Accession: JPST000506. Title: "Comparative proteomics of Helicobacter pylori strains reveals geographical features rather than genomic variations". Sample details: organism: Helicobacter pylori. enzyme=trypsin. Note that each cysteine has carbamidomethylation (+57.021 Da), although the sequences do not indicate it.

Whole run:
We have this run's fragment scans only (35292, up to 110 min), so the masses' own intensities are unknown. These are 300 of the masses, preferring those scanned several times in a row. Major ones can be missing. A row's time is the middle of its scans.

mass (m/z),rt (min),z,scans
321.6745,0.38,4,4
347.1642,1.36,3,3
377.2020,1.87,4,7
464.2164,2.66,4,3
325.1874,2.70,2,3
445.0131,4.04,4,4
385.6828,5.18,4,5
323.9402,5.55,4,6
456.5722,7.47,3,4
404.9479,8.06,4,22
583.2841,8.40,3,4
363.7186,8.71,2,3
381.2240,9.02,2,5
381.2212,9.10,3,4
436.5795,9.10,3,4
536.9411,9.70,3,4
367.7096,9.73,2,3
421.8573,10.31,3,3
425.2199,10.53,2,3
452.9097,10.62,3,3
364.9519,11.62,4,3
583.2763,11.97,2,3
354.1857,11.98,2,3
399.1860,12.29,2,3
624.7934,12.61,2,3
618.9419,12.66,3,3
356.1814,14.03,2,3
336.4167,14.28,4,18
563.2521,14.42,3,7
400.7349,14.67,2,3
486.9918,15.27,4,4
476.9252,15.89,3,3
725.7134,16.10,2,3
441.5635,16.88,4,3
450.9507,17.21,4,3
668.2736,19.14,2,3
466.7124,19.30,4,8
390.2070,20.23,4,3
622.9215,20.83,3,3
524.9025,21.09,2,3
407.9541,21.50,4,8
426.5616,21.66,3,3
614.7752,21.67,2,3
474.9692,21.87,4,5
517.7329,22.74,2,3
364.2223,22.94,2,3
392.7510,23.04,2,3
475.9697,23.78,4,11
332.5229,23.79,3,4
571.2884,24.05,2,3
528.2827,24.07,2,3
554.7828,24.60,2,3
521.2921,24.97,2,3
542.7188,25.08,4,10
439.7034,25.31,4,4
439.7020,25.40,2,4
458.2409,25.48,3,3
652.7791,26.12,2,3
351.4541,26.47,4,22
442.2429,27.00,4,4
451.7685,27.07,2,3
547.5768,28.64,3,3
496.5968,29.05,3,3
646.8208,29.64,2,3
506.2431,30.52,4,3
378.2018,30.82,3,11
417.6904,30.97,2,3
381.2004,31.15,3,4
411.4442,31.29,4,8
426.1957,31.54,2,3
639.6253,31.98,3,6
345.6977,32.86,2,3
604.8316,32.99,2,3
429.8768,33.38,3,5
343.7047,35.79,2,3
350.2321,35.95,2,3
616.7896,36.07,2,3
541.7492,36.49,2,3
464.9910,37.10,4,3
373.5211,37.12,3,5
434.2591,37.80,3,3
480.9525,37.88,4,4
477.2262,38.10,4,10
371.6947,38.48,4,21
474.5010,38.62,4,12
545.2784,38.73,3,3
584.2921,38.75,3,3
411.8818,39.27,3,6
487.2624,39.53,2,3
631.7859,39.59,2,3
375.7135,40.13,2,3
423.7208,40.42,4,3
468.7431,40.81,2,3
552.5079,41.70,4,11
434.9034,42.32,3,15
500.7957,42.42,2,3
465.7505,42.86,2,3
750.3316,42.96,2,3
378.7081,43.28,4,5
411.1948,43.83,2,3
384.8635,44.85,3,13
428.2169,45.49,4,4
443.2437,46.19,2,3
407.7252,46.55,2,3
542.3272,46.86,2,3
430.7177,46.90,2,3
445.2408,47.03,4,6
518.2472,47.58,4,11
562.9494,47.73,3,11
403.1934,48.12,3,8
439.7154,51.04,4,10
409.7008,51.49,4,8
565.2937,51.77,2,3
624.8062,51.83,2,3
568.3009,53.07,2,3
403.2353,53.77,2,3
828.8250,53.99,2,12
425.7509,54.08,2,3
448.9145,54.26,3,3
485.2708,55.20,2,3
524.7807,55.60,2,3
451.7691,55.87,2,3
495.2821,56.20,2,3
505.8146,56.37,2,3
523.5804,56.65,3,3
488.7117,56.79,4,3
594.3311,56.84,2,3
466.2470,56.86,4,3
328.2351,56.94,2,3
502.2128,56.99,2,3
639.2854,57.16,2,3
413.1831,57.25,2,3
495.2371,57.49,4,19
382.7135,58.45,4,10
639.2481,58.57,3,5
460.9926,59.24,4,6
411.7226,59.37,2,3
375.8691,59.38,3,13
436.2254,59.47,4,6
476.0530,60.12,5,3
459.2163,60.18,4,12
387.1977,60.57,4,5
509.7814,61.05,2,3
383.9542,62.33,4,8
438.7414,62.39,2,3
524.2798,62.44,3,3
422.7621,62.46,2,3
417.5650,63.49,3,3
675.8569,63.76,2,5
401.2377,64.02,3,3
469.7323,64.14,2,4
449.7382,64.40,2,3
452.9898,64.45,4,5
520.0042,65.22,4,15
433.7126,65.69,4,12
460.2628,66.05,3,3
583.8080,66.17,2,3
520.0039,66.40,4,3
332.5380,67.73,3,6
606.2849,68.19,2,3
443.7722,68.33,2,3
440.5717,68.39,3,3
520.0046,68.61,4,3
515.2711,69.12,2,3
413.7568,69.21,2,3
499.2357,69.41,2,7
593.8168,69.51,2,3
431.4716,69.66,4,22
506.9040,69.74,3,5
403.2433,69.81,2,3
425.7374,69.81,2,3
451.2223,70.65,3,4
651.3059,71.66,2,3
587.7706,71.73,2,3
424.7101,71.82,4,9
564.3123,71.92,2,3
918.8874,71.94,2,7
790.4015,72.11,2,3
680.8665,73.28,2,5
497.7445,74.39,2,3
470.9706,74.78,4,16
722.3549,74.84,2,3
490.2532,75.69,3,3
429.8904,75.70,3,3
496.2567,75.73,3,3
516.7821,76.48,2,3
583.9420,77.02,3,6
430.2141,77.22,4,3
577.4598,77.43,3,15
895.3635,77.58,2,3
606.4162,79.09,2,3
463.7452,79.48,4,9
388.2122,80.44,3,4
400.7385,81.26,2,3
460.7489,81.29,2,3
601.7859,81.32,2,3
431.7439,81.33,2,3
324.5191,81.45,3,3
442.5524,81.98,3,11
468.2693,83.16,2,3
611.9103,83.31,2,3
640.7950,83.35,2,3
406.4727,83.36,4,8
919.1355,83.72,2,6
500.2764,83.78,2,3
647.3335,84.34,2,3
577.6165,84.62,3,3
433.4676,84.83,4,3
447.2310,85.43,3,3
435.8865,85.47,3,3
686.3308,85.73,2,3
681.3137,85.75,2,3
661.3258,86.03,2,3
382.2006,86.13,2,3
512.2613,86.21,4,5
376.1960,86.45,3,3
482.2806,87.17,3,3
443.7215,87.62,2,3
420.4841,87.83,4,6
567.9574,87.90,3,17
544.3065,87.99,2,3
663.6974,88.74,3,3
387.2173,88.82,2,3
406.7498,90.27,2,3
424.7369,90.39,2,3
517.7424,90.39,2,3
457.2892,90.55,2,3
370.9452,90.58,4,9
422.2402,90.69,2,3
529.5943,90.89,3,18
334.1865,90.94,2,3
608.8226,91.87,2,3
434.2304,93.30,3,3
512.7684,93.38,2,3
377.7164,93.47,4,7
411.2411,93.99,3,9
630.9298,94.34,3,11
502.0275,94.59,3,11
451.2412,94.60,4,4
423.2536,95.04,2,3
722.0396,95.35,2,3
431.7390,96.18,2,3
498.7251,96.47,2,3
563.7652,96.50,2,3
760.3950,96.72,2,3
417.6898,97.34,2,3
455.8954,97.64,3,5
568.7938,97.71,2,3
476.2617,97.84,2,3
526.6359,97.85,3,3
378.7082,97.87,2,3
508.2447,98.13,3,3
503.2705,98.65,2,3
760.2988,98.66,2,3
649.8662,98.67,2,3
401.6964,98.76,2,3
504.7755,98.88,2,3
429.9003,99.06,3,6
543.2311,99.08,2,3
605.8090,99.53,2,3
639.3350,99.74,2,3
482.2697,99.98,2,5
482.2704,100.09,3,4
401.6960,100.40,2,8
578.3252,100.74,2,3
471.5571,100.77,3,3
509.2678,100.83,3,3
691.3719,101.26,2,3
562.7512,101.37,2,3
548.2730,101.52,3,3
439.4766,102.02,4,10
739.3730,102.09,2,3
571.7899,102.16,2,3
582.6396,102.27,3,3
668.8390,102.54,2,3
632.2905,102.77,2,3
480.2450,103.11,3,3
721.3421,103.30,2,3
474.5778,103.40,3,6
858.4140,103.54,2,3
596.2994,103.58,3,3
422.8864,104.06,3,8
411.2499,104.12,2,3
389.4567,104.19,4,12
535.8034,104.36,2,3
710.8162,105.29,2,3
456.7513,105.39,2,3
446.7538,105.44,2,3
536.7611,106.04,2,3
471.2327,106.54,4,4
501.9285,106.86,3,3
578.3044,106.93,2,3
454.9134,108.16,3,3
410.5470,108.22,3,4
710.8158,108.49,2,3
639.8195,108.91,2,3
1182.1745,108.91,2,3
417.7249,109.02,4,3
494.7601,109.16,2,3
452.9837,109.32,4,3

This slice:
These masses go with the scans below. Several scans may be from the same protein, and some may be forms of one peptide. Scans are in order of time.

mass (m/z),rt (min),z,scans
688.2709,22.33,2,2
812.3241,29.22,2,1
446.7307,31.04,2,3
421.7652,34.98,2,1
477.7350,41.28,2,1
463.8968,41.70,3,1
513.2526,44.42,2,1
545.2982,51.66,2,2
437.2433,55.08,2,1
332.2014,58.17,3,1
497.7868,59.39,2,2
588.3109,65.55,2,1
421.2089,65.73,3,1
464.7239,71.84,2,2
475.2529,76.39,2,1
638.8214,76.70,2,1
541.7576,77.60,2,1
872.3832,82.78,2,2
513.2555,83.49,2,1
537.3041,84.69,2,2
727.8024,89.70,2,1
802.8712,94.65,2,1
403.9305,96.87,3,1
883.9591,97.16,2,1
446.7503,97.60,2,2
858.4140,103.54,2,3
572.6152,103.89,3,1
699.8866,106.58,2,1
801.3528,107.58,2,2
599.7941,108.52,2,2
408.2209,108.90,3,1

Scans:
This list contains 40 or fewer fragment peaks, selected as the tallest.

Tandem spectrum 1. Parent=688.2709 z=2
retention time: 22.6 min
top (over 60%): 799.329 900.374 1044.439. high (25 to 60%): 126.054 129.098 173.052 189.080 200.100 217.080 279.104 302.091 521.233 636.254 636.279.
Explained peaks: 173.05 -> int(DG), 189.08 -> a2, 217.08 -> b2, 521.23 -> y4, 636.28 -> y5, 799.33 -> y6, 900.37 -> y7, 1044.44 -> y9
Interpretation: DTDGSTYDVCSR (prob. 99%)
Protein: Outer membrane beta-barrel protein (EC574_04965, A0A438ZHX6)

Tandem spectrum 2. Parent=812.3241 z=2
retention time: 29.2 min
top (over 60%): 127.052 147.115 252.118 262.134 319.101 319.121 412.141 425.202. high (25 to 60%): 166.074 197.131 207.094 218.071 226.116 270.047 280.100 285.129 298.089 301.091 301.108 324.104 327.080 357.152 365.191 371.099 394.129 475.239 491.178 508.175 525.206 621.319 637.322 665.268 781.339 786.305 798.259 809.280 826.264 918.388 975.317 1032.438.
Explained peaks: 147.12 -> y1, 262.13 -> y2, 301.09 -> b3-H2O, 319.10 -> b3, 357.15 -> int(CPV), 365.19 -> int(LNH), 425.20 -> y3, 525.21 -> int(CLNH), 621.32 -> y5, 781.34 -> y6, 826.26 -> b7-NH3, 918.39 -> y7, 1032.44 -> y8
Interpretation: CGTCLNHCPVYDK (prob. 90%)
Protein: Iron-sulfur cluster-binding protein (BB468_06205, A0AB36S2P7)

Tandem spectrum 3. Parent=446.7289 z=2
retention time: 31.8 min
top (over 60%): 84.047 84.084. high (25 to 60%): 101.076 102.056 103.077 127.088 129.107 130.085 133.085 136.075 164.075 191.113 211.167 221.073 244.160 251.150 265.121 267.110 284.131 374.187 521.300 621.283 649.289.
Explained peaks: 84.05 -> immonium E-H2O, 84.08 -> immonium K-NH3, 102.06 -> a1, 130.09 -> y1-NH3, 136.08 -> immonium Y, 244.16 -> y2, 649.29 -> b5
Interpretation: ENKNYPK (prob. 60%); else something unlisted (prob. 40%)
Protein: Type I restriction enzyme endonuclease subunit (B0X69_05585, A0A4Y4WWB9), if the peptide is right

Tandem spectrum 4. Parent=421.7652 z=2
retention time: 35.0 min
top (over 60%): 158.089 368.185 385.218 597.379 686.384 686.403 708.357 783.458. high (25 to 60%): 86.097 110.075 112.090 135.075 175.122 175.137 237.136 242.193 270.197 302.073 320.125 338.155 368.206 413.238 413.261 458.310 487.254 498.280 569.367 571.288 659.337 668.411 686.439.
Explained peaks: 86.10 -> immonium L/I, 112.09 -> immonium R-NH3, 158.09 -> y1-NH3, 175.12 -> y1, 242.19 -> a2, 270.20 -> b2, 368.19 -> b3-NH3, 385.22 -> b3, 413.26 -> prec-NH3(2+), 458.31 -> y4, 597.38 -> b5, 668.41 -> b6, 686.40 -> y6
Interpretation: RLDLVAR (prob. 99%)
Protein: Campylobacter invasion antigen D C-terminal domain-containing protein (BIZ48_00230, A0A1Q9JB26)

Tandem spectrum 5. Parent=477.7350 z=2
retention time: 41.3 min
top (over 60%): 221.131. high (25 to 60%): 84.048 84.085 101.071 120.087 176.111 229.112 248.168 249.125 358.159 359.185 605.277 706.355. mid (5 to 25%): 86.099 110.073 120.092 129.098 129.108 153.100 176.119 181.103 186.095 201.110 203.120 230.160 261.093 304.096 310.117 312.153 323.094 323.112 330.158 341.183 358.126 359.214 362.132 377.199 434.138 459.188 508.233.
Explained peaks: 221.13 -> a2, 248.17 -> y2, 249.13 -> b2, 359.19 -> y3-H2O, 362.13 -> int(MET), 377.20 -> y3, 459.19 -> int(TPME), 508.23 -> y4, 605.28 -> y5, 706.36 -> y6
Interpretation: TFTPMETK (prob. 99%)
Protein: Penicillin binding protein (pbp1, A9ZLW4)

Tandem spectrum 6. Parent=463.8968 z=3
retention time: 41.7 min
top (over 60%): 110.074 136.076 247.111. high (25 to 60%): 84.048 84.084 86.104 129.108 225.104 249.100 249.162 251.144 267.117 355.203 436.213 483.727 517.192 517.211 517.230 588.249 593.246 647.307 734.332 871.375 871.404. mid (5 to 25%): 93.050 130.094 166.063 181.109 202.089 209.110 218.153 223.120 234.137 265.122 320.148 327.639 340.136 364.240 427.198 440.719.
Explained peaks: 110.07 -> immonium H, 136.08 -> immonium Y, 218.15 -> y2, 265.12 -> a2, 355.20 -> y3, 427.20 -> y7-H2O(2+), 436.21 -> y7(2+), 483.73 -> y8-H2O(2+), 647.31 -> y5, 734.33 -> y6, 871.40 -> y7
Interpretation: EYIIHSYEHAK (prob. 99%)
Protein: Ribosome maturation factor RimM (rimM, A0A7K1P0R3)

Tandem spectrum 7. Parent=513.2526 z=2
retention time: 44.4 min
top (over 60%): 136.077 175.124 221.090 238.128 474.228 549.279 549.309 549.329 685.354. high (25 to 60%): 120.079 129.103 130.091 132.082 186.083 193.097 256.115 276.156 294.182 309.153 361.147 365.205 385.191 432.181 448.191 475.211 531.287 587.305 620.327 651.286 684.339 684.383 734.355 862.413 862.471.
Explained peaks: 120.08 -> immonium F, 129.10 -> y1-H2O, 130.09 -> y1-NH3, 136.08 -> immonium Y, 193.10 -> a2, 221.09 -> b2, 294.18 -> y2, 365.21 -> y3, 531.29 -> y5-H2O, 549.31 -> y5, 620.33 -> y6, 734.36 -> y7, 862.41 -> y9
Interpretation: YGANAPSAFK (prob. 99%)
Protein: Outer membrane beta-barrel protein (C2842_05435, A0AAC8N2C7)

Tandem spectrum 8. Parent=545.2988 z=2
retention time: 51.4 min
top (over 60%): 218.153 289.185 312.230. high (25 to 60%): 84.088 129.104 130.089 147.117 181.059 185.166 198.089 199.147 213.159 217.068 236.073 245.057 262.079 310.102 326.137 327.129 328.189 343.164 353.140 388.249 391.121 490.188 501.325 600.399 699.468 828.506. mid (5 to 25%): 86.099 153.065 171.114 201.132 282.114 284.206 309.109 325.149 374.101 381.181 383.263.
Explained peaks: 171.11 -> int(VA), 213.16 -> int(VI), 245.06 -> b2-NH3, 262.08 -> b2, 289.19 -> y3, 327.13 -> b3-CH4SO, 374.10 -> b3-NH3, 383.26 -> int(VIVA), 388.25 -> y4, 391.12 -> b3, 490.19 -> b4, 501.33 -> y5, 600.40 -> y6, 699.47 -> y7, 828.51 -> y8
Interpretation: M(ox)NEVVIVAAK (prob. 99%)
Protein: Acetyl-CoA acetyltransferase (thlA, A0AAD1DAX2)

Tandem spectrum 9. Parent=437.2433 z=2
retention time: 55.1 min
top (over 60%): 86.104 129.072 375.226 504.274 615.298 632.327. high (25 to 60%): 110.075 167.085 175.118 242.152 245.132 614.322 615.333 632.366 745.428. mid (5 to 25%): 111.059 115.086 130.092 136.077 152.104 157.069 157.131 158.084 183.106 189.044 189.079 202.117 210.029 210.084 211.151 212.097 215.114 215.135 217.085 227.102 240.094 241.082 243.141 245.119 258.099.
Explained peaks: 111.06 -> b2-H2O, 175.12 -> y1, 242.15 -> b3, 245.12 -> y2-NH3, 375.23 -> y3, 504.27 -> y4, 614.32 -> y5-H2O, 615.30 -> y5-NH3, 632.33 -> y5, 745.43 -> y6
Interpretation: GALQELSR (prob. 99%)
Protein: Flavin-dependent thymidylate synthase (thyX, Q9ZJ93)

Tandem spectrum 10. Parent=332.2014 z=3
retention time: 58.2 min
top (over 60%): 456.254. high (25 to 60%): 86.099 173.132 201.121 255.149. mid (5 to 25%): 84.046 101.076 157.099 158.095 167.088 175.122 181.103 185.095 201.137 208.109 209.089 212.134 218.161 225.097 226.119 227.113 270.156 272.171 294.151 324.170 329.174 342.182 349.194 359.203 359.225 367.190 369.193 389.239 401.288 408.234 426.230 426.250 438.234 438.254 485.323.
Explained peaks: 84.05 -> immonium Q-NH3, 86.10 -> immonium L/I, 158.10 -> y1-NH3, 173.13 -> a2, 175.12 -> y1, 201.12 -> b2, 226.12 -> int(QP), 255.15 -> y2-NH3, 272.17 -> y2, 329.17 -> b3, 342.18 -> y3-NH3, 359.20 -> y3, 408.23 -> b4-H2O, 426.23 -> b4, 438.25 -> y4-H2O, 456.25 -> y4
Interpretation: SIQPLPSPR (prob. 90%)
Protein: Lipoprotein (DD776_04525, A0A2A6Z654)

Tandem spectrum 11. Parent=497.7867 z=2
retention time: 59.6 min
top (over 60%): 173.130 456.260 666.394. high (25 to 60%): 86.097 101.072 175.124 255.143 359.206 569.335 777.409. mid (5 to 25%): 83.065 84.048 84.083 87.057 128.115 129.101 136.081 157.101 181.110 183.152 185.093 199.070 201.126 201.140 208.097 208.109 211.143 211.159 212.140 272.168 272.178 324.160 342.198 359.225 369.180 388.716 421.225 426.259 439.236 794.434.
Same neutral mass as scan 10, in a different charge state. Recurring here: scan 10's b2, y1, y2, y3 and y4.
Explained peaks: 84.05 -> immonium Q-NH3, 86.10 -> immonium L/I, 101.07 -> immonium Q, 157.10 -> int(PS-CO), 173.13 -> a2, 175.12 -> y1, 183.15 -> int(PL-CO), 185.09 -> int(PS), 201.13 -> b2, 211.14 -> int(PL), 255.14 -> y2-NH3, 272.17 -> y2, 359.21 -> y3, 388.72 -> y7-H2O(2+), 439.24 -> y4-NH3, 456.26 -> y4, 569.34 -> y5, 666.39 -> y6, 777.41 -> y7-NH3, 794.43 -> y7
Interpretation: SIQPLPSPR (prob. 99%)
Protein: Lipoprotein (DD776_04525, A0A2A6Z654)

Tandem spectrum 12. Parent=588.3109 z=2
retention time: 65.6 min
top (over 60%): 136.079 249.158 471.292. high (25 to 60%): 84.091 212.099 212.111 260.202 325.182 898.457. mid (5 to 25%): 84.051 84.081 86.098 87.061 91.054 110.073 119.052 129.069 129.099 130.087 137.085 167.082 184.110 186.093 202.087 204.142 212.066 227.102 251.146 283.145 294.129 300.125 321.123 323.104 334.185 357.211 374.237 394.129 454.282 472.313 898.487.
Explained peaks: -
Interpretation: no peptide assigned

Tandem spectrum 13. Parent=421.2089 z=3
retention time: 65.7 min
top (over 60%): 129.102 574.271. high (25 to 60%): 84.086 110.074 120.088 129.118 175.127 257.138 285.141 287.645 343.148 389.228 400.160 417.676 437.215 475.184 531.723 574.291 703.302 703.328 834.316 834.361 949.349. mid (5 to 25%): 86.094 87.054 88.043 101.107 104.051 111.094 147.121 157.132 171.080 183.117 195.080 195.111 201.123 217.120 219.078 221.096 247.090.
Explained peaks: 86.09 -> immonium L/I, 101.11 -> immonium K, 104.05 -> immonium M, 110.07 -> immonium H, 183.12 -> b2-NH3, 287.65 -> y4(2+), 343.15 -> y5-H2O(2+), 400.16 -> int(HFD), 417.68 -> y6(2+), 437.22 -> y3, 475.18 -> y7(2+), 531.72 -> y8(2+), 574.27 -> y4, 703.33 -> y5, 834.36 -> y6, 949.35 -> y7
Interpretation: AKLDMEHFDR (prob. 98%)
Protein: Bifunctional DNA-directed RNA polymerase subunit beta-beta' (rpoBC, O25806)

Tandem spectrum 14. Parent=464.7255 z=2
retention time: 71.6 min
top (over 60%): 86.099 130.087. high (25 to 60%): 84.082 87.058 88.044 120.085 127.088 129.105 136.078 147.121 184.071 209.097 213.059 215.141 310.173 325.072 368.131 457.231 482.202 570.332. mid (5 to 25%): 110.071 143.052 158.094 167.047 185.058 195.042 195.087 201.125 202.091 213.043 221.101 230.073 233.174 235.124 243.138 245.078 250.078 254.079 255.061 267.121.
Explained peaks: 84.08 -> immonium K-NH3, 86.10 -> immonium L/I, 87.06 -> a1, 129.11 -> y1-H2O, 130.09 -> y1-NH3, 136.08 -> immonium Y, 213.04 -> b2-NH3, 230.07 -> b2, 310.17 -> y2, 457.23 -> y3, 570.33 -> y4
Interpretation: NDEIFYK (prob. 99%)
Protein: Diaminopimelate epimerase (dapF, A0ABD7CCG5)

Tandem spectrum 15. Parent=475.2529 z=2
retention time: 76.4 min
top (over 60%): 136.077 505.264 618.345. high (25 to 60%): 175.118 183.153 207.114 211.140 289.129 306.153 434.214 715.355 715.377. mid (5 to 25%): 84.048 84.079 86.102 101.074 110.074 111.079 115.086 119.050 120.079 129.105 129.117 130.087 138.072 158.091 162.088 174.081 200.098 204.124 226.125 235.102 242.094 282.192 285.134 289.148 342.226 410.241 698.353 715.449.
Explained peaks: 136.08 -> immonium Y, 158.09 -> y1-NH3, 175.12 -> y1, 200.10 -> int(AQ), 207.11 -> a2, 211.14 -> int(PL), 235.10 -> b2, 289.13 -> y2-NH3, 306.15 -> y2, 410.24 -> int(PLAQ), 434.21 -> y3, 505.26 -> y4, 618.35 -> y5, 698.35 -> y6-NH3, 715.38 -> y6
Interpretation: YAPLAQMR (prob. 99%)
Protein: Flagellar protein (AA973_05780, A0A1A9HA97)

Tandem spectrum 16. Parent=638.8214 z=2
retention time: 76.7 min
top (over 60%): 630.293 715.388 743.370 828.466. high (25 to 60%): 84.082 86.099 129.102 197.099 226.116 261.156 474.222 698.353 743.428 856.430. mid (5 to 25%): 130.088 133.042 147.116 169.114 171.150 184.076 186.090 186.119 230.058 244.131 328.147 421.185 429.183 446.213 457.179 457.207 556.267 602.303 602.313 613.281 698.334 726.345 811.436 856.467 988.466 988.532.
Explained peaks: 84.08 -> immonium K-NH3, 86.10 -> immonium L/I, 129.10 -> y1-H2O, 130.09 -> y1-NH3, 133.04 -> immonium C(cam), 147.12 -> y1, 197.10 -> b2-NH3, 244.13 -> y2-NH3, 261.16 -> y2, 328.15 -> b3-NH3, 421.19 -> y3, 446.21 -> a4, 457.18 -> b4-NH3, 474.22 -> b4, 556.27 -> b5-NH3, 602.30 -> a6, 613.28 -> b6-NH3, 630.29 -> b6, 715.39 -> a7, 726.35 -> b7-NH3, 743.37 -> b7, 828.47 -> a8, 856.47 -> b8
Interpretation: RGMEVGLICNK (prob. 99%)
Protein: N-methylhydantoinase A (hyuA, A0A1V3A666)

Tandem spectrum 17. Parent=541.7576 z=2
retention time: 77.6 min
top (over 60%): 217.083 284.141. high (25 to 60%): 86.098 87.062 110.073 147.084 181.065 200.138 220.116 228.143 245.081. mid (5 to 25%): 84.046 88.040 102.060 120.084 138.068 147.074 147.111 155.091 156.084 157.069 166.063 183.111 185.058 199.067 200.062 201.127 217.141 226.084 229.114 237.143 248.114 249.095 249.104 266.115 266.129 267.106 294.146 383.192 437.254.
Explained peaks: 84.05 -> immonium E-H2O, 86.10 -> immonium L/I, 88.04 -> a1, 110.07 -> immonium H, 147.07 -> y1, 217.08 -> a2, 245.08 -> b2, 266.13 -> y2-H2O, 267.11 -> y2-NH3, 284.14 -> y2, 383.19 -> y3
Interpretation: DENIDIVHQ (prob. 99%)
Protein: Outer-membrane lipoprotein carrier protein (DD751_04595, A0A496H504)

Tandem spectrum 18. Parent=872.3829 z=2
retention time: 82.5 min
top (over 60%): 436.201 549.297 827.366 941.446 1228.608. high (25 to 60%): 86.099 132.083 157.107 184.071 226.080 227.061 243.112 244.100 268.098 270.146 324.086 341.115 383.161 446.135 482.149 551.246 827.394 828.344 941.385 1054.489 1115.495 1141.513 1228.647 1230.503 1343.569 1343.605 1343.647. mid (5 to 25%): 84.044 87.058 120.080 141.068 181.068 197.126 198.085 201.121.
Explained peaks: 84.04 -> immonium Q-NH3, 86.10 -> immonium L/I, 87.06 -> immonium N, 141.07 -> b2-H2O, 383.16 -> b4-H2O, 549.30 -> y5, 827.39 -> y7, 941.45 -> y8, 1054.49 -> y9, 1141.51 -> y10, 1228.61 -> y11, 1343.61 -> y12
Interpretation: GTNQDSSINYDSSSRL (prob. 90%)
Protein: CopG family transcriptional regulator (AA973_03775, A0A0B2EU71)

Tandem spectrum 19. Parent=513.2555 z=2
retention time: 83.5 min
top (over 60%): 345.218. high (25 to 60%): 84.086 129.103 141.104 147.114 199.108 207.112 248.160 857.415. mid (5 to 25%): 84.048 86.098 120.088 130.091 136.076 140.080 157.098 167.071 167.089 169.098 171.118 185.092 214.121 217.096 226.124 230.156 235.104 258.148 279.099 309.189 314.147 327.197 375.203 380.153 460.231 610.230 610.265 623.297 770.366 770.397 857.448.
Explained peaks: 129.10 -> y1-H2O, 130.09 -> y1-NH3, 136.08 -> immonium Y, 141.10 -> a2, 147.11 -> y1, 157.10 -> int(PS-CO), 169.10 -> b2, 185.09 -> int(PS), 199.11 -> int(PT), 207.11 -> int(SF-CO), 217.10 -> int(SF-H2O), 230.16 -> y2-H2O, 235.10 -> int(SF), 248.16 -> y2, 279.10 -> int(YD), 327.20 -> y3-H2O, 345.22 -> y3, 460.23 -> y4, 623.30 -> y5, 770.37 -> y6, 857.42 -> y7
Interpretation: APSFYDPTK (prob. 99%)
Protein: Penicillin binding protein (pbp1, A9ZLW4)

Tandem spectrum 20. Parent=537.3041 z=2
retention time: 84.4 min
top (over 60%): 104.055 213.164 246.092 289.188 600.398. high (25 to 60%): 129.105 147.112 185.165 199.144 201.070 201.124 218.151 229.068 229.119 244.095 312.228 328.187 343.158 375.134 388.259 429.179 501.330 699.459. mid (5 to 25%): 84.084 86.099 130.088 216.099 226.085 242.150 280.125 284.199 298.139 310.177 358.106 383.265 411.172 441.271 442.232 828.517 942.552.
Relative to scan 8, this peptide measures about 15.99 Da lighter. The peaks in common include scan 8's y3, y4, y5, y6, y7 and y8. Shifted by that mass: scan 8's b2 to 246.09, b3 to 375.13.
Explained peaks: 86.10 -> immonium L/I, 104.06 -> immonium M, 129.11 -> y1-H2O, 130.09 -> y1-NH3, 147.11 -> y1, 185.17 -> int(VI-CO), 199.14 -> int(VV), 201.12 -> y2-NH3, 213.16 -> int(VI), 216.10 -> int(NE-CO), 218.15 -> y2, 226.09 -> int(NE-H2O), 229.07 -> b2-NH3, 229.12 -> int(EV), 242.15 -> int(VAA), 244.10 -> int(NE), 246.09 -> b2, 284.20 -> int(IVA), 289.19 -> y3, 310.18 -> int(EVV-H2O), 312.23 -> int(VVI), 328.19 -> int(EVV), 343.16 -> int(NEV), 358.11 -> b3-NH3, 375.13 -> b3, 383.27 -> int(VIVA), 388.26 -> y4, 441.27 -> int(EVVI), 442.23 -> int(NEVV), 501.33 -> y5, 600.40 -> y6, 699.46 -> y7, 828.52 -> y8, 942.55 -> y9
Interpretation: MNEVVIVAAK (prob. 99%)
Protein: Acetyl-CoA acetyltransferase (thlA, A0AAD1DAX2)

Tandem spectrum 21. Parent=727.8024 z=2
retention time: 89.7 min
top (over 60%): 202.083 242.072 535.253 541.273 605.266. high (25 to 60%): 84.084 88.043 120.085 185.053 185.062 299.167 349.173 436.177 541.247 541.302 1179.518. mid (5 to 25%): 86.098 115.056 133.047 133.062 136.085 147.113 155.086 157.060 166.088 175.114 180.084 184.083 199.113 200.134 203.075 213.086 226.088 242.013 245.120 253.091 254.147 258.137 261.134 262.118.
Explained peaks: 84.08 -> immonium K-NH3, 86.10 -> immonium L/I, 147.11 -> y1, 258.14 -> y2-H2O, 436.18 -> y3, 535.25 -> y4, 1179.52 -> y11
Interpretation: DCGAMSANLVCEK (prob. 90%)
Protein: N-acetylmuramoyl-L-alanine amidase (amiC, A0A377ISM3)

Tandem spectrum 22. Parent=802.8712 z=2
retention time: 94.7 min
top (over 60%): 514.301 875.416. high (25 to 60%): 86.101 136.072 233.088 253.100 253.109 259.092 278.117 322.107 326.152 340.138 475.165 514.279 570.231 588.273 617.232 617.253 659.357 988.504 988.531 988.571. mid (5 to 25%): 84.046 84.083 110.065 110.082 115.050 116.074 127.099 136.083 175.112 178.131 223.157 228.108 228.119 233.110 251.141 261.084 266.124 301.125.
Explained peaks: 84.05 -> immonium E-H2O, 136.07 -> a1, 175.11 -> y1, 261.08 -> b2-NH3, 278.12 -> b2, 475.17 -> int(SEEE), 617.23 -> b5, 659.36 -> y5, 875.42 -> y7, 988.53 -> y8
Interpretation: YNSDHISEEEIIR (prob. 90%)
Protein: Inner membrane transport protein YajR (yajR, A0AAD1DE45)

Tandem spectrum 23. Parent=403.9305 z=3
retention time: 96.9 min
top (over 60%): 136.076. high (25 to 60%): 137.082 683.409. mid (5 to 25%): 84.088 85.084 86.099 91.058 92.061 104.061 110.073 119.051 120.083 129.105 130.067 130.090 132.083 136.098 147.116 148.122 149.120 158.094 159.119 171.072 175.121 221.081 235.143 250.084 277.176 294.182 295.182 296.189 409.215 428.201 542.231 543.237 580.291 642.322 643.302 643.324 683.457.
Explained peaks: 86.10 -> immonium L/I, 158.09 -> y1-NH3, 175.12 -> y1, 683.41 -> y6
Interpretation: SVIVKPQIGLR (prob. 60%); else something unlisted (prob. 40%)
Protein: Toxin (F7218_05675, A0A7K1P1H8), if the peptide is right

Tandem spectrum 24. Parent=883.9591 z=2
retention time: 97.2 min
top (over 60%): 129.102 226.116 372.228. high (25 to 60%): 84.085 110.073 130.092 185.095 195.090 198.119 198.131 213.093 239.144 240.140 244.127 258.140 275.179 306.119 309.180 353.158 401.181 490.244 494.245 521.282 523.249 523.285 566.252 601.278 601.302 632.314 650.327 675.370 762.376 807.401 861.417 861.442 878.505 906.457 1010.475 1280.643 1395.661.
Explained peaks: 110.07 -> immonium H, 129.10 -> y1-H2O, 239.14 -> b3-H2O, 240.14 -> b3-NH3, 258.14 -> y2-NH3, 275.18 -> y2, 372.23 -> y3, 523.25 -> b5, 601.30 -> y5, 632.31 -> b12-NH3(2+), 675.37 -> b7-H2O, 807.40 -> b8, 861.44 -> y7, 906.46 -> b9, 1280.64 -> b12, 1395.66 -> b13
Interpretation: AKGEHGLNVFINDPQK (prob. 90%)
Protein: Cytochrome c1 (EC518_01925, A0A438XZN3)

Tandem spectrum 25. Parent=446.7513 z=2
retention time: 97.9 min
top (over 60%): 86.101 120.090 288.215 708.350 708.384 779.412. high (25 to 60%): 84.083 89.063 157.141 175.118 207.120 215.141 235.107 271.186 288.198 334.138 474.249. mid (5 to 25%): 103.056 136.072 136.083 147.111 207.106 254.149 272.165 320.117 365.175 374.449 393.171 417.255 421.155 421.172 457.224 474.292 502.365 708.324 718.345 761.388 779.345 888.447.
Explained peaks: 157.14 -> a2, 175.12 -> y1, 254.15 -> b3-H2O, 271.19 -> y2-NH3, 272.17 -> b3, 288.20 -> y2, 334.14 -> int(FGE), 417.26 -> y3, 421.17 -> int(SFGE), 457.22 -> y4-NH3, 474.25 -> y4, 708.38 -> y6, 761.39 -> y7-H2O, 779.41 -> y7
Interpretation: IASFGEIR (prob. 99%)
Protein: Zinc metalloprotease (BB413_02840, A0A2A6XE53)

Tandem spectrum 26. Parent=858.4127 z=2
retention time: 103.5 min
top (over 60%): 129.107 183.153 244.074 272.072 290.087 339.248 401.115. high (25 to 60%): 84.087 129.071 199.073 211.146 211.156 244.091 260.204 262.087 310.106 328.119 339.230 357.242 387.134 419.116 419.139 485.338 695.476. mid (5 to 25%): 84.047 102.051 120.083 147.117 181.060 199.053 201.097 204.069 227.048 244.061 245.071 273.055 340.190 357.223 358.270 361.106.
Explained peaks: 102.05 -> a1, 147.12 -> y1, 260.20 -> y2, 262.09 -> a2, 272.07 -> b2-H2O, 290.09 -> b2, 340.19 -> int(EPI), 357.24 -> y3, 387.13 -> int(CEP), 401.12 -> b3-H2O, 419.12 -> b3, 485.34 -> y4, 695.48 -> y6
Interpretation: ECEAIECEPIKPLK (prob. 99%)
Protein: a variant or close relative of NADH-quinone oxidoreductase subunit G (F7209_05235, A0ABD6HSG3)

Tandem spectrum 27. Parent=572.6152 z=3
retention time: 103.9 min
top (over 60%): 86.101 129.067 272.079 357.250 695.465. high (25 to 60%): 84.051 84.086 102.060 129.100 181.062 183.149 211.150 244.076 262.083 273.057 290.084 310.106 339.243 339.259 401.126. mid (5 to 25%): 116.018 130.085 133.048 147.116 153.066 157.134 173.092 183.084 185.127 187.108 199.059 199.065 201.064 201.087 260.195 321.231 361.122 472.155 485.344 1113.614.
The same neutral mass as scan 26, at another charge and at about the same time. Recurring here: scan 26's b2, y1, y3, y4 and y6.
Explained peaks: 129.10 -> y1-H2O, 130.09 -> y1-NH3, 147.12 -> y1, 260.20 -> y2, 262.08 -> a2, 272.08 -> b2-H2O, 290.08 -> b2, 339.24 -> y3-H2O, 357.25 -> y3, 361.12 -> int(CEA), 401.13 -> b3-H2O, 472.16 -> b4-H2O, 485.34 -> y4, 695.47 -> y6, 1113.61 -> y9
Interpretation: ECEAIECEPIKPLK (prob. 99%)
Protein: a variant or close relative of NADH-quinone oxidoreductase subunit G (F7209_05235, A0ABD6HSG3)

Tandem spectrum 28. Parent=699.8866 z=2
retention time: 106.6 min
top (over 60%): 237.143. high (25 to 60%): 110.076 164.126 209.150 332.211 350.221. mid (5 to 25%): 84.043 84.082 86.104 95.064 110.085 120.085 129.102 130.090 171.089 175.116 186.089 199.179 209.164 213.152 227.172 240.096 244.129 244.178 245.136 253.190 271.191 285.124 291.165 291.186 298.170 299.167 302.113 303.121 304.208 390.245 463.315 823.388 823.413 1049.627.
Explained peaks: 84.08 -> immonium K-NH3, 110.08 -> immonium H, 129.10 -> y1-H2O, 130.09 -> y1-NH3, 209.15 -> a2, 237.14 -> b2, 244.13 -> int(VGS), 291.17 -> y3, 332.21 -> b3-H2O, 350.22 -> b3, 390.25 -> y4, 463.32 -> b4, 823.39 -> y8
Interpretation: HVILIMTSNVGSK (prob. 99%)
Protein: Chaperone protein ClpB (B0X41_00195, A0AB36KEH4)

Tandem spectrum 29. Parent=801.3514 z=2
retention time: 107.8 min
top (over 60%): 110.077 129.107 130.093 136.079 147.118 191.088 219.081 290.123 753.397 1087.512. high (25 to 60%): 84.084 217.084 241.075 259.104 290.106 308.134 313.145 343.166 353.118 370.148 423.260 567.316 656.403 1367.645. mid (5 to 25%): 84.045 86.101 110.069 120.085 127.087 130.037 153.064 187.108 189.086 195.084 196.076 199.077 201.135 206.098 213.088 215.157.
Explained peaks: 84.05 -> immonium E-H2O, 84.08 -> immonium K-NH3, 136.08 -> immonium Y, 191.09 -> a2, 219.08 -> b2, 423.26 -> y3, 567.32 -> y5
Interpretation: M(ox)ANEEEESVGSYIK (prob. 90%)
Protein: CopG family transcriptional regulator (HPKE_04130, A0A7G1HLS3)

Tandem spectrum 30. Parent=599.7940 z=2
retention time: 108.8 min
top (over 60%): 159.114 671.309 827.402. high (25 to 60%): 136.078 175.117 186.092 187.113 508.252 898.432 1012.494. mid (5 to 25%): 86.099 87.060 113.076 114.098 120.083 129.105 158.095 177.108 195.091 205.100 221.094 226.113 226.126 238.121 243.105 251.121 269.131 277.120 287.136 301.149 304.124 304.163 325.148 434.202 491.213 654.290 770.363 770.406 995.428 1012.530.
Explained peaks: 120.08 -> immonium F, 136.08 -> immonium Y, 158.10 -> y1-NH3, 159.11 -> a2, 175.12 -> y1, 187.11 -> b2, 205.10 -> int(GF), 221.09 -> int(YG), 243.11 -> int(NAG), 277.12 -> int(FE), 287.14 -> y2-NH3, 301.15 -> b3, 304.16 -> y2, 434.20 -> y3-NH3, 491.21 -> y4-NH3, 508.25 -> y4, 654.29 -> y5-NH3, 671.31 -> y5, 770.36 -> y6, 827.40 -> y7, 898.43 -> y8, 995.43 -> y9-NH3, 1012.49 -> y9
Interpretation: SVNAGVYGFER (prob. 99%)
Protein: Bifunctional protein GlmU (glmU, O25393)

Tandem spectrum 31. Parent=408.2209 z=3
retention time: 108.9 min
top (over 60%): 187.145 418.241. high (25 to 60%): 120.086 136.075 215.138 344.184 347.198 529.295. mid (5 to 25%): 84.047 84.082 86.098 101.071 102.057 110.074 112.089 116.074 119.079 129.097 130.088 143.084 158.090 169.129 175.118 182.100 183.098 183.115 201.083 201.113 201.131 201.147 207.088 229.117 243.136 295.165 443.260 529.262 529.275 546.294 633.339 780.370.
Explained peaks: 84.05 -> immonium E-H2O, 86.10 -> immonium L/I, 101.07 -> immonium Q, 102.06 -> immonium E, 112.09 -> immonium R-NH3, 143.08 -> int(AA), 158.09 -> y1-NH3, 175.12 -> y1, 187.15 -> a2, 201.11 -> y4-NH3(2+), 215.14 -> b2, 229.12 -> int(EV), 243.14 -> int(IE), 344.18 -> b3, 347.20 -> y3, 418.24 -> y4, 443.26 -> b4, 529.28 -> y5-NH3, 546.29 -> y5, 633.34 -> y6, 780.37 -> y7
Interpretation: TIEVFSQAATR (prob. 99%)
Protein: a variant or close relative of Cysteine desulfurase IscS (iscS, Q9ZML2)

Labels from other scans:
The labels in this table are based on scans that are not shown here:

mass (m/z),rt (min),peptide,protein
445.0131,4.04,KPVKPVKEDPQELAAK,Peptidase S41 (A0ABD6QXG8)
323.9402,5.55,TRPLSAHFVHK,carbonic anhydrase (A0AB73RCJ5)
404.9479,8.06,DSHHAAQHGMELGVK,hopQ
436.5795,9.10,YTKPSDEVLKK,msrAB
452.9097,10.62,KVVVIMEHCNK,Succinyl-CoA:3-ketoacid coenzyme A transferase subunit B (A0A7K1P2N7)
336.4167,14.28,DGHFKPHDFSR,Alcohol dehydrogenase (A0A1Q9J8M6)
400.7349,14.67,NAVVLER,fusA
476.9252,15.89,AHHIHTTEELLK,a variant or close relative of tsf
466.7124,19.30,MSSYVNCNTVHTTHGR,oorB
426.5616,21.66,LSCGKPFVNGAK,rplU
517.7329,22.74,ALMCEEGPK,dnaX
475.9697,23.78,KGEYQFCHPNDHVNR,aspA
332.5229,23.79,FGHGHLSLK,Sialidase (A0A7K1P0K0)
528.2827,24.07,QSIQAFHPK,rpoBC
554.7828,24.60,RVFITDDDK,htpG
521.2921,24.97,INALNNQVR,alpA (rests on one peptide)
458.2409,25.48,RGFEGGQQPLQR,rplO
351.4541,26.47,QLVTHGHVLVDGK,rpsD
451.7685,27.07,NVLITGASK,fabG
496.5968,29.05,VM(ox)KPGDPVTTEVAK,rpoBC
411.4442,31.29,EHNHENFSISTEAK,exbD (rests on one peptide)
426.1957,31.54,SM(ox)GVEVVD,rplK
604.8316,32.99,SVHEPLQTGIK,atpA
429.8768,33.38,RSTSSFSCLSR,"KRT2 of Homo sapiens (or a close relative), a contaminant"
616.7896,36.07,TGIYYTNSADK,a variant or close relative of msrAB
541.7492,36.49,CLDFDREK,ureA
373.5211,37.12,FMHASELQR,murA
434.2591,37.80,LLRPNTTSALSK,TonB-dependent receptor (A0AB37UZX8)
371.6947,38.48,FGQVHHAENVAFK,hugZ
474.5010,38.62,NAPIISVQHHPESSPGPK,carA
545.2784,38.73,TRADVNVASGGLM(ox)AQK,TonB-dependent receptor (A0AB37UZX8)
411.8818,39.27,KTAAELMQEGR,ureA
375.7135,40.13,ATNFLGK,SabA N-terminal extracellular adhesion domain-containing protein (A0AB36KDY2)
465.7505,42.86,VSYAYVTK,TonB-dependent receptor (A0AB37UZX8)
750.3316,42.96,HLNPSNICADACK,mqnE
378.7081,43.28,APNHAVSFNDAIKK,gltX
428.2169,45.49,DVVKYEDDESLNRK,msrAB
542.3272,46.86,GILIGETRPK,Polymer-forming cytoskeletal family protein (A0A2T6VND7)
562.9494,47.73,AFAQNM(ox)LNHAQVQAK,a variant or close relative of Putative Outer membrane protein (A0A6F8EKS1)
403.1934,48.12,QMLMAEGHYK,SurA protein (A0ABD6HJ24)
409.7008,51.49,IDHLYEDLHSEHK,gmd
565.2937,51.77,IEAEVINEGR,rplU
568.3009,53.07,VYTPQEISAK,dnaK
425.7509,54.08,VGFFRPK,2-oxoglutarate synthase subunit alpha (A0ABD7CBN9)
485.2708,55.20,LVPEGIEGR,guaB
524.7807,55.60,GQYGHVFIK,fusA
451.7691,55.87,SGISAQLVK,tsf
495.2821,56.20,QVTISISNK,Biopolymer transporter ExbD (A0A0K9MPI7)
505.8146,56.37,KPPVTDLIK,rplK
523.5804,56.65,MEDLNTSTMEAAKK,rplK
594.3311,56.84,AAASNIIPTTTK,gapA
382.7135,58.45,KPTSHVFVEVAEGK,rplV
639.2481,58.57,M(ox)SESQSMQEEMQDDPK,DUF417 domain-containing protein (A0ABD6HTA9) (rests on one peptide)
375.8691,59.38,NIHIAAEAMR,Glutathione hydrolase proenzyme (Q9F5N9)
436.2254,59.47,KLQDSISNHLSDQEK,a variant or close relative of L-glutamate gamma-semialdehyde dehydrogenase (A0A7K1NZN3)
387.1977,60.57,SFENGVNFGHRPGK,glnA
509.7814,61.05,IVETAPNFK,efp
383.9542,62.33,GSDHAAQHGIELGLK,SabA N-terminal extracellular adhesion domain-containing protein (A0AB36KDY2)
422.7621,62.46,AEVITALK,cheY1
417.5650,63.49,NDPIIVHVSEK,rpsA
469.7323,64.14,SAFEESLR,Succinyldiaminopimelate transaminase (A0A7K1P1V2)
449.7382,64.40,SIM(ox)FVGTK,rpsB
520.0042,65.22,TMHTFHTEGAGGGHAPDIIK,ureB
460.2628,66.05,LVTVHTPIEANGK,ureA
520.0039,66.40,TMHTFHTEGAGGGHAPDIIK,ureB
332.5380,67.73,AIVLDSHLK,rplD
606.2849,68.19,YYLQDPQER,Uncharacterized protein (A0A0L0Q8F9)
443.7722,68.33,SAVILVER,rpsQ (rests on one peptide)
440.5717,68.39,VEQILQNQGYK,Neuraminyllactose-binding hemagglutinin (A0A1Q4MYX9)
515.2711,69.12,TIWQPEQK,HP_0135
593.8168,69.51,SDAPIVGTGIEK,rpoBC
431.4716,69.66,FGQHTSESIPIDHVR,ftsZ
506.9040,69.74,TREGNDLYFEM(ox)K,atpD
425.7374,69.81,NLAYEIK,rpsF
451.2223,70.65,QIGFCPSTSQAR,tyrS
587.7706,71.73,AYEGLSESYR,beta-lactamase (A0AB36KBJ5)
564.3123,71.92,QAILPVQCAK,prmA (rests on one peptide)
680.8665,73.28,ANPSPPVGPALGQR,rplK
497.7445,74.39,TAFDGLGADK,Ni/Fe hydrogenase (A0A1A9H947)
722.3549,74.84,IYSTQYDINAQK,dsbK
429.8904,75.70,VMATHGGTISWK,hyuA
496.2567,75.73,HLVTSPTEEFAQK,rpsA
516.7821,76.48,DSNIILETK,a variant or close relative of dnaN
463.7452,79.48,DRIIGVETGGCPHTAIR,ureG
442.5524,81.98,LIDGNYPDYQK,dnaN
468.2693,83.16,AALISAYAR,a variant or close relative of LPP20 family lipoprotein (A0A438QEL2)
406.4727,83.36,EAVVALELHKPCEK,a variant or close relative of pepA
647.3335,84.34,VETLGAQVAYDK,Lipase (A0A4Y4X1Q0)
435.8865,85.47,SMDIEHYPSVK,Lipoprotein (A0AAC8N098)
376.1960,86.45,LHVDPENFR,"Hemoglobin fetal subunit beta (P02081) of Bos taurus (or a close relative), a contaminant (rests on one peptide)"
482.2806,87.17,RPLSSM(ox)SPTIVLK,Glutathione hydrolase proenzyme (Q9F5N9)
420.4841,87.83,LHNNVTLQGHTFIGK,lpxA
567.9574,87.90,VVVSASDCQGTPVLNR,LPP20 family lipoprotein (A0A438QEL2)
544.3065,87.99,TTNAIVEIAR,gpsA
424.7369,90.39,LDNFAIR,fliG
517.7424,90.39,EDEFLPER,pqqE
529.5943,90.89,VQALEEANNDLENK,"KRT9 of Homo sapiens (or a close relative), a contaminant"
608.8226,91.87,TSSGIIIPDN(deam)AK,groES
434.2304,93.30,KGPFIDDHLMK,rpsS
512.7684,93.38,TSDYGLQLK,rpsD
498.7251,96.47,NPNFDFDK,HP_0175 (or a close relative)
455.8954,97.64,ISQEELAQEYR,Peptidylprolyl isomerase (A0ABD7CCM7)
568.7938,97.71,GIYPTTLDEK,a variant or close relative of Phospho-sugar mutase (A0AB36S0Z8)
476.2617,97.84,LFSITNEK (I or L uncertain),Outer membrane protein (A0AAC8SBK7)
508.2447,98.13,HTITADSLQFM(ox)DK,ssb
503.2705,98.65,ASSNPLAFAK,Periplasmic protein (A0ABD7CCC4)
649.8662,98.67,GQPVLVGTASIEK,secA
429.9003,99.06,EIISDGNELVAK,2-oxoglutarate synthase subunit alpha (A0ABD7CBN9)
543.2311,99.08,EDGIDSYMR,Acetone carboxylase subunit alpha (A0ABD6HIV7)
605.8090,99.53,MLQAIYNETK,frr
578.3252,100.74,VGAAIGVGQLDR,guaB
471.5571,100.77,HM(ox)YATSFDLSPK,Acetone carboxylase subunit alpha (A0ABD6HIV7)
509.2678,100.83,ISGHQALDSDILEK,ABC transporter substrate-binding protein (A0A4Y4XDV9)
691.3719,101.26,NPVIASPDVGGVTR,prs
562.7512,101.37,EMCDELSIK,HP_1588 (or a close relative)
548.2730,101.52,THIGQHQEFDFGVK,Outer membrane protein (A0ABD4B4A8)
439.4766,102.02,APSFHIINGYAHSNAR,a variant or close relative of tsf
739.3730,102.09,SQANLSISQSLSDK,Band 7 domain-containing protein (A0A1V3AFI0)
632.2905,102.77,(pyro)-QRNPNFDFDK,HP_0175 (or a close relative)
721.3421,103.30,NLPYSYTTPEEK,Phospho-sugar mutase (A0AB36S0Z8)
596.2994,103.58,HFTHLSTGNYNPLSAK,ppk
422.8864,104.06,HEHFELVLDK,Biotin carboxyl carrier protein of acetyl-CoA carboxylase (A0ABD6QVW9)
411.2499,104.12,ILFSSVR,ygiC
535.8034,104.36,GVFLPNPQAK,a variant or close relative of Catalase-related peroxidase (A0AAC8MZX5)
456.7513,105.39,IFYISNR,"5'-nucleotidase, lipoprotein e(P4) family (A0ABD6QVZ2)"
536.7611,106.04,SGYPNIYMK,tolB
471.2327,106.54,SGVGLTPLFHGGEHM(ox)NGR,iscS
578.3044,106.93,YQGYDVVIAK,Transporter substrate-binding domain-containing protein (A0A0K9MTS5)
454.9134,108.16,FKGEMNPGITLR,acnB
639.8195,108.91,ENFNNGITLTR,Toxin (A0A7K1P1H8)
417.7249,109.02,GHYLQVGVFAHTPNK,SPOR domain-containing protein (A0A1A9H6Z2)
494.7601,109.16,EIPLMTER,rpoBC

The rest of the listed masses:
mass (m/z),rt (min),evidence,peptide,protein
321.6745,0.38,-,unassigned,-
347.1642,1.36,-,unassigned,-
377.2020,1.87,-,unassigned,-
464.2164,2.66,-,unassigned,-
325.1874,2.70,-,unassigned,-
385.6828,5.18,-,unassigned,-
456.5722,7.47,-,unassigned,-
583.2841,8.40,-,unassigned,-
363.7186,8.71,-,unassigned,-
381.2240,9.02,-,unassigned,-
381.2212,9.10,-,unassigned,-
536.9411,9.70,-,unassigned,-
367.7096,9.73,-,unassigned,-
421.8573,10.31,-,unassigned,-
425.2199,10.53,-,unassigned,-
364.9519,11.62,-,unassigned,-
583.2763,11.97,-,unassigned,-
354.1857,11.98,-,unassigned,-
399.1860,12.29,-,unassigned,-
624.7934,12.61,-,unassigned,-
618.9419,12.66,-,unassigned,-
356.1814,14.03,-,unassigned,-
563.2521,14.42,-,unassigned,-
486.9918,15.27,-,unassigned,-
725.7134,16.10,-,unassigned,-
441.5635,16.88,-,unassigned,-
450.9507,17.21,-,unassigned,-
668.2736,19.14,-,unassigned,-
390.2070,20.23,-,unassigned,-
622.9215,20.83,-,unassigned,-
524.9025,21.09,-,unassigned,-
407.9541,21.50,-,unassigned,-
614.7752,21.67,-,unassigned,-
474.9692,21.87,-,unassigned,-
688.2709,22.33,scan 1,DTDGSTYDVCSR,Outer membrane beta-barrel protein (A0A438ZHX6)
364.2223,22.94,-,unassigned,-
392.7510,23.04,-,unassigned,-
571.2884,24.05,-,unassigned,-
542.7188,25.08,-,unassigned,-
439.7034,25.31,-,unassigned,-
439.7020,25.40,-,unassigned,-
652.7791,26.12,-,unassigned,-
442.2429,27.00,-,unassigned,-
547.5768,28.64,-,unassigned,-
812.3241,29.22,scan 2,CGTCLNHCPVYDK,Iron-sulfur cluster-binding protein (A0AB36S2P7)
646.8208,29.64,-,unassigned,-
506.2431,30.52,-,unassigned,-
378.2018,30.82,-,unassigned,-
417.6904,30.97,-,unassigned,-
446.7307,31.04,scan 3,ENKNYPK (uncertain),"Type I restriction enzyme endonuclease subunit (A0A4Y4WWB9), if the peptide is right"
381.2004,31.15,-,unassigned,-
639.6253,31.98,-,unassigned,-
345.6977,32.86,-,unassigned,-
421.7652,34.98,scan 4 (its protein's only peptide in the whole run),RLDLVAR,Campylobacter invasion antigen D C-terminal domain-containing protein (A0A1Q9JB26) (rests on one peptide)
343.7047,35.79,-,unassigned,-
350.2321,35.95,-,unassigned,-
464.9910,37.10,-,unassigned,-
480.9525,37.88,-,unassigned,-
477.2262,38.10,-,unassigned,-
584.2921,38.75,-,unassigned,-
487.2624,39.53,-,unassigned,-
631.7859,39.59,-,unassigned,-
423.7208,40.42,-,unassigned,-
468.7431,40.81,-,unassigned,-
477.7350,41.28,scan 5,TFTPMETK,pbp1
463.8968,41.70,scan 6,EYIIHSYEHAK,rimM
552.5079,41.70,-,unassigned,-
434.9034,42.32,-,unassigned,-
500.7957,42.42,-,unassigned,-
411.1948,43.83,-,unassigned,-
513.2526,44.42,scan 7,YGANAPSAFK,Outer membrane beta-barrel protein (A0AAC8N2C7)
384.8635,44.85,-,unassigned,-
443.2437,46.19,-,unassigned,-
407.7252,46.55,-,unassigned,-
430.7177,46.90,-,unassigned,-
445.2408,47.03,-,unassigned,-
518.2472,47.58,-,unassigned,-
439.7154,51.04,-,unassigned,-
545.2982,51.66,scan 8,M(ox)NEVVIVAAK,thlA
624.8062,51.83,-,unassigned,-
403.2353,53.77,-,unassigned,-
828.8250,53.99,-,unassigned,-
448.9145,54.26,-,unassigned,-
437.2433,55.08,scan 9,GALQELSR,thyX
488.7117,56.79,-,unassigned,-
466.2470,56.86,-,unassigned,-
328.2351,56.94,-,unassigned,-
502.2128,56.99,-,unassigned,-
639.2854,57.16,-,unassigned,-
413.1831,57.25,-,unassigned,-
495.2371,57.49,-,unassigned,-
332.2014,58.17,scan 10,SIQPLPSPR,Lipoprotein (A0A2A6Z654)
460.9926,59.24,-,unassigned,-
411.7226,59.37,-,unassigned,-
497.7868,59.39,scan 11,SIQPLPSPR,Lipoprotein (A0A2A6Z654)
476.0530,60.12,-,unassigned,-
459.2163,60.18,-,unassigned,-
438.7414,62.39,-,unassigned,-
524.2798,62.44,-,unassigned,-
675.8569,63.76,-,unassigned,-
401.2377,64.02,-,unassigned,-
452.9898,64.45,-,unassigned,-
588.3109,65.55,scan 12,unassigned,-
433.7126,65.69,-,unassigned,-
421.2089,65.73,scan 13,AKLDMEHFDR,rpoBC
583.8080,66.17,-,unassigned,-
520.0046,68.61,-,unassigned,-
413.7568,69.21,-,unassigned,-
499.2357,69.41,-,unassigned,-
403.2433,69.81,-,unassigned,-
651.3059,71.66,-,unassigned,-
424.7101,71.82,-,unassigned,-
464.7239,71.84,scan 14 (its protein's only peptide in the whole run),NDEIFYK,dapF (rests on one peptide)
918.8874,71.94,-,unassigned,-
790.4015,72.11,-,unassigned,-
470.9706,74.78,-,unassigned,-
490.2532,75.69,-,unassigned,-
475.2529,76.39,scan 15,YAPLAQMR,Flagellar protein (A0A1A9HA97)
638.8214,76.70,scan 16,RGMEVGLICNK,hyuA
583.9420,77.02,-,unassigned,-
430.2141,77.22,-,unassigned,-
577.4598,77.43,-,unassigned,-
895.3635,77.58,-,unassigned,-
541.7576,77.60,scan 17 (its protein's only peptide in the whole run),DENIDIVHQ,Outer-membrane lipoprotein carrier protein (A0A496H504) (rests on one peptide)
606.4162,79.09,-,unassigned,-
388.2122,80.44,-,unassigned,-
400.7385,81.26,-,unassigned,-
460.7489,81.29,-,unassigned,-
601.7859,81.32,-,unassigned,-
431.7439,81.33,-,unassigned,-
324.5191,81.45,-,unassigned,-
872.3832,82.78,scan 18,GTNQDSSINYDSSSRL,CopG family transcriptional regulator (A0A0B2EU71)
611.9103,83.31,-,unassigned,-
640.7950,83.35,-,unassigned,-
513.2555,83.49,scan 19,APSFYDPTK,pbp1
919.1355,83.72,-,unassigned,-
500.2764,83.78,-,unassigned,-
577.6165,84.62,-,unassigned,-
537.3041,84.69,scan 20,MNEVVIVAAK,thlA
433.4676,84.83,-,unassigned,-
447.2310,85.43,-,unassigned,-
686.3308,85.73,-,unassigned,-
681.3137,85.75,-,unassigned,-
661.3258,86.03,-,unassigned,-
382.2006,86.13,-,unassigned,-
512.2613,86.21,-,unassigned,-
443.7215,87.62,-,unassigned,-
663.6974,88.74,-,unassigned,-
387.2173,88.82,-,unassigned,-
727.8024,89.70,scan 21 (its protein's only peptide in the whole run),DCGAMSANLVCEK,amiC (rests on one peptide)
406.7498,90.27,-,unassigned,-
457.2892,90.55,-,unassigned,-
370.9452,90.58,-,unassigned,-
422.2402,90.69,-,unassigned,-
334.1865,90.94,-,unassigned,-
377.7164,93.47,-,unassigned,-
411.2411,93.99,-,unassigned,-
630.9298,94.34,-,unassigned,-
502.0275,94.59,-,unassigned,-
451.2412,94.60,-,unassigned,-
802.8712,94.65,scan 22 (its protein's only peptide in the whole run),YNSDHISEEEIIR,yajR (rests on one peptide)
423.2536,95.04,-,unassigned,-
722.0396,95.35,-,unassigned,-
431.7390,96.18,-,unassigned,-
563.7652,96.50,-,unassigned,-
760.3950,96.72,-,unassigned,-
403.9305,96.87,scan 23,SVIVKPQIGLR (uncertain),"Toxin (A0A7K1P1H8), if the peptide is right"
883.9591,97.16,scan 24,AKGEHGLNVFINDPQK,Cytochrome c1 (A0A438XZN3)
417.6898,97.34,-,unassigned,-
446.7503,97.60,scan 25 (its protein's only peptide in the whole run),IASFGEIR,Zinc metalloprotease (A0A2A6XE53) (rests on one peptide)
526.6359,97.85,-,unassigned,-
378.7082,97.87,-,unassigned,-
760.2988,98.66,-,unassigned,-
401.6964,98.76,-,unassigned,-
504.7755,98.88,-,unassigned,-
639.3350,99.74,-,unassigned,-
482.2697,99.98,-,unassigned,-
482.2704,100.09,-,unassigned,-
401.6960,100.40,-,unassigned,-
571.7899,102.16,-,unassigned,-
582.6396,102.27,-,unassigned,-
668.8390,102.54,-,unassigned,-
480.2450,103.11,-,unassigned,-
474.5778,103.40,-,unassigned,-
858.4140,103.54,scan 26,ECEAIECEPIKPLK,a variant or close relative of NADH-quinone oxidoreductase subunit G (A0ABD6HSG3)
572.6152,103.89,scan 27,ECEAIECEPIKPLK,a variant or close relative of NADH-quinone oxidoreductase subunit G (A0ABD6HSG3)
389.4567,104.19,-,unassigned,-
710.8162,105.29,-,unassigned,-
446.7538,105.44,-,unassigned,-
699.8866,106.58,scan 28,HVILIMTSNVGSK,Chaperone protein ClpB (A0AB36KEH4)
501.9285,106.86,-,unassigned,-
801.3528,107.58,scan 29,M(ox)ANEEEESVGSYIK,CopG family transcriptional regulator (A0A7G1HLS3)
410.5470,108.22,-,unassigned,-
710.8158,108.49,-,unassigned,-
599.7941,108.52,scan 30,SVNAGVYGFER,glmU
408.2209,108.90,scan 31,TIEVFSQAATR,a variant or close relative of iscS
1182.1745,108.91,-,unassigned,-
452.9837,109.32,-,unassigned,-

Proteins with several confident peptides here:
- Scans 5 and 19: 2 peptides of Penicillin binding protein (pbp1, A9ZLW4). These scans cover residues 205-213 and 512-519 of its 662 residues.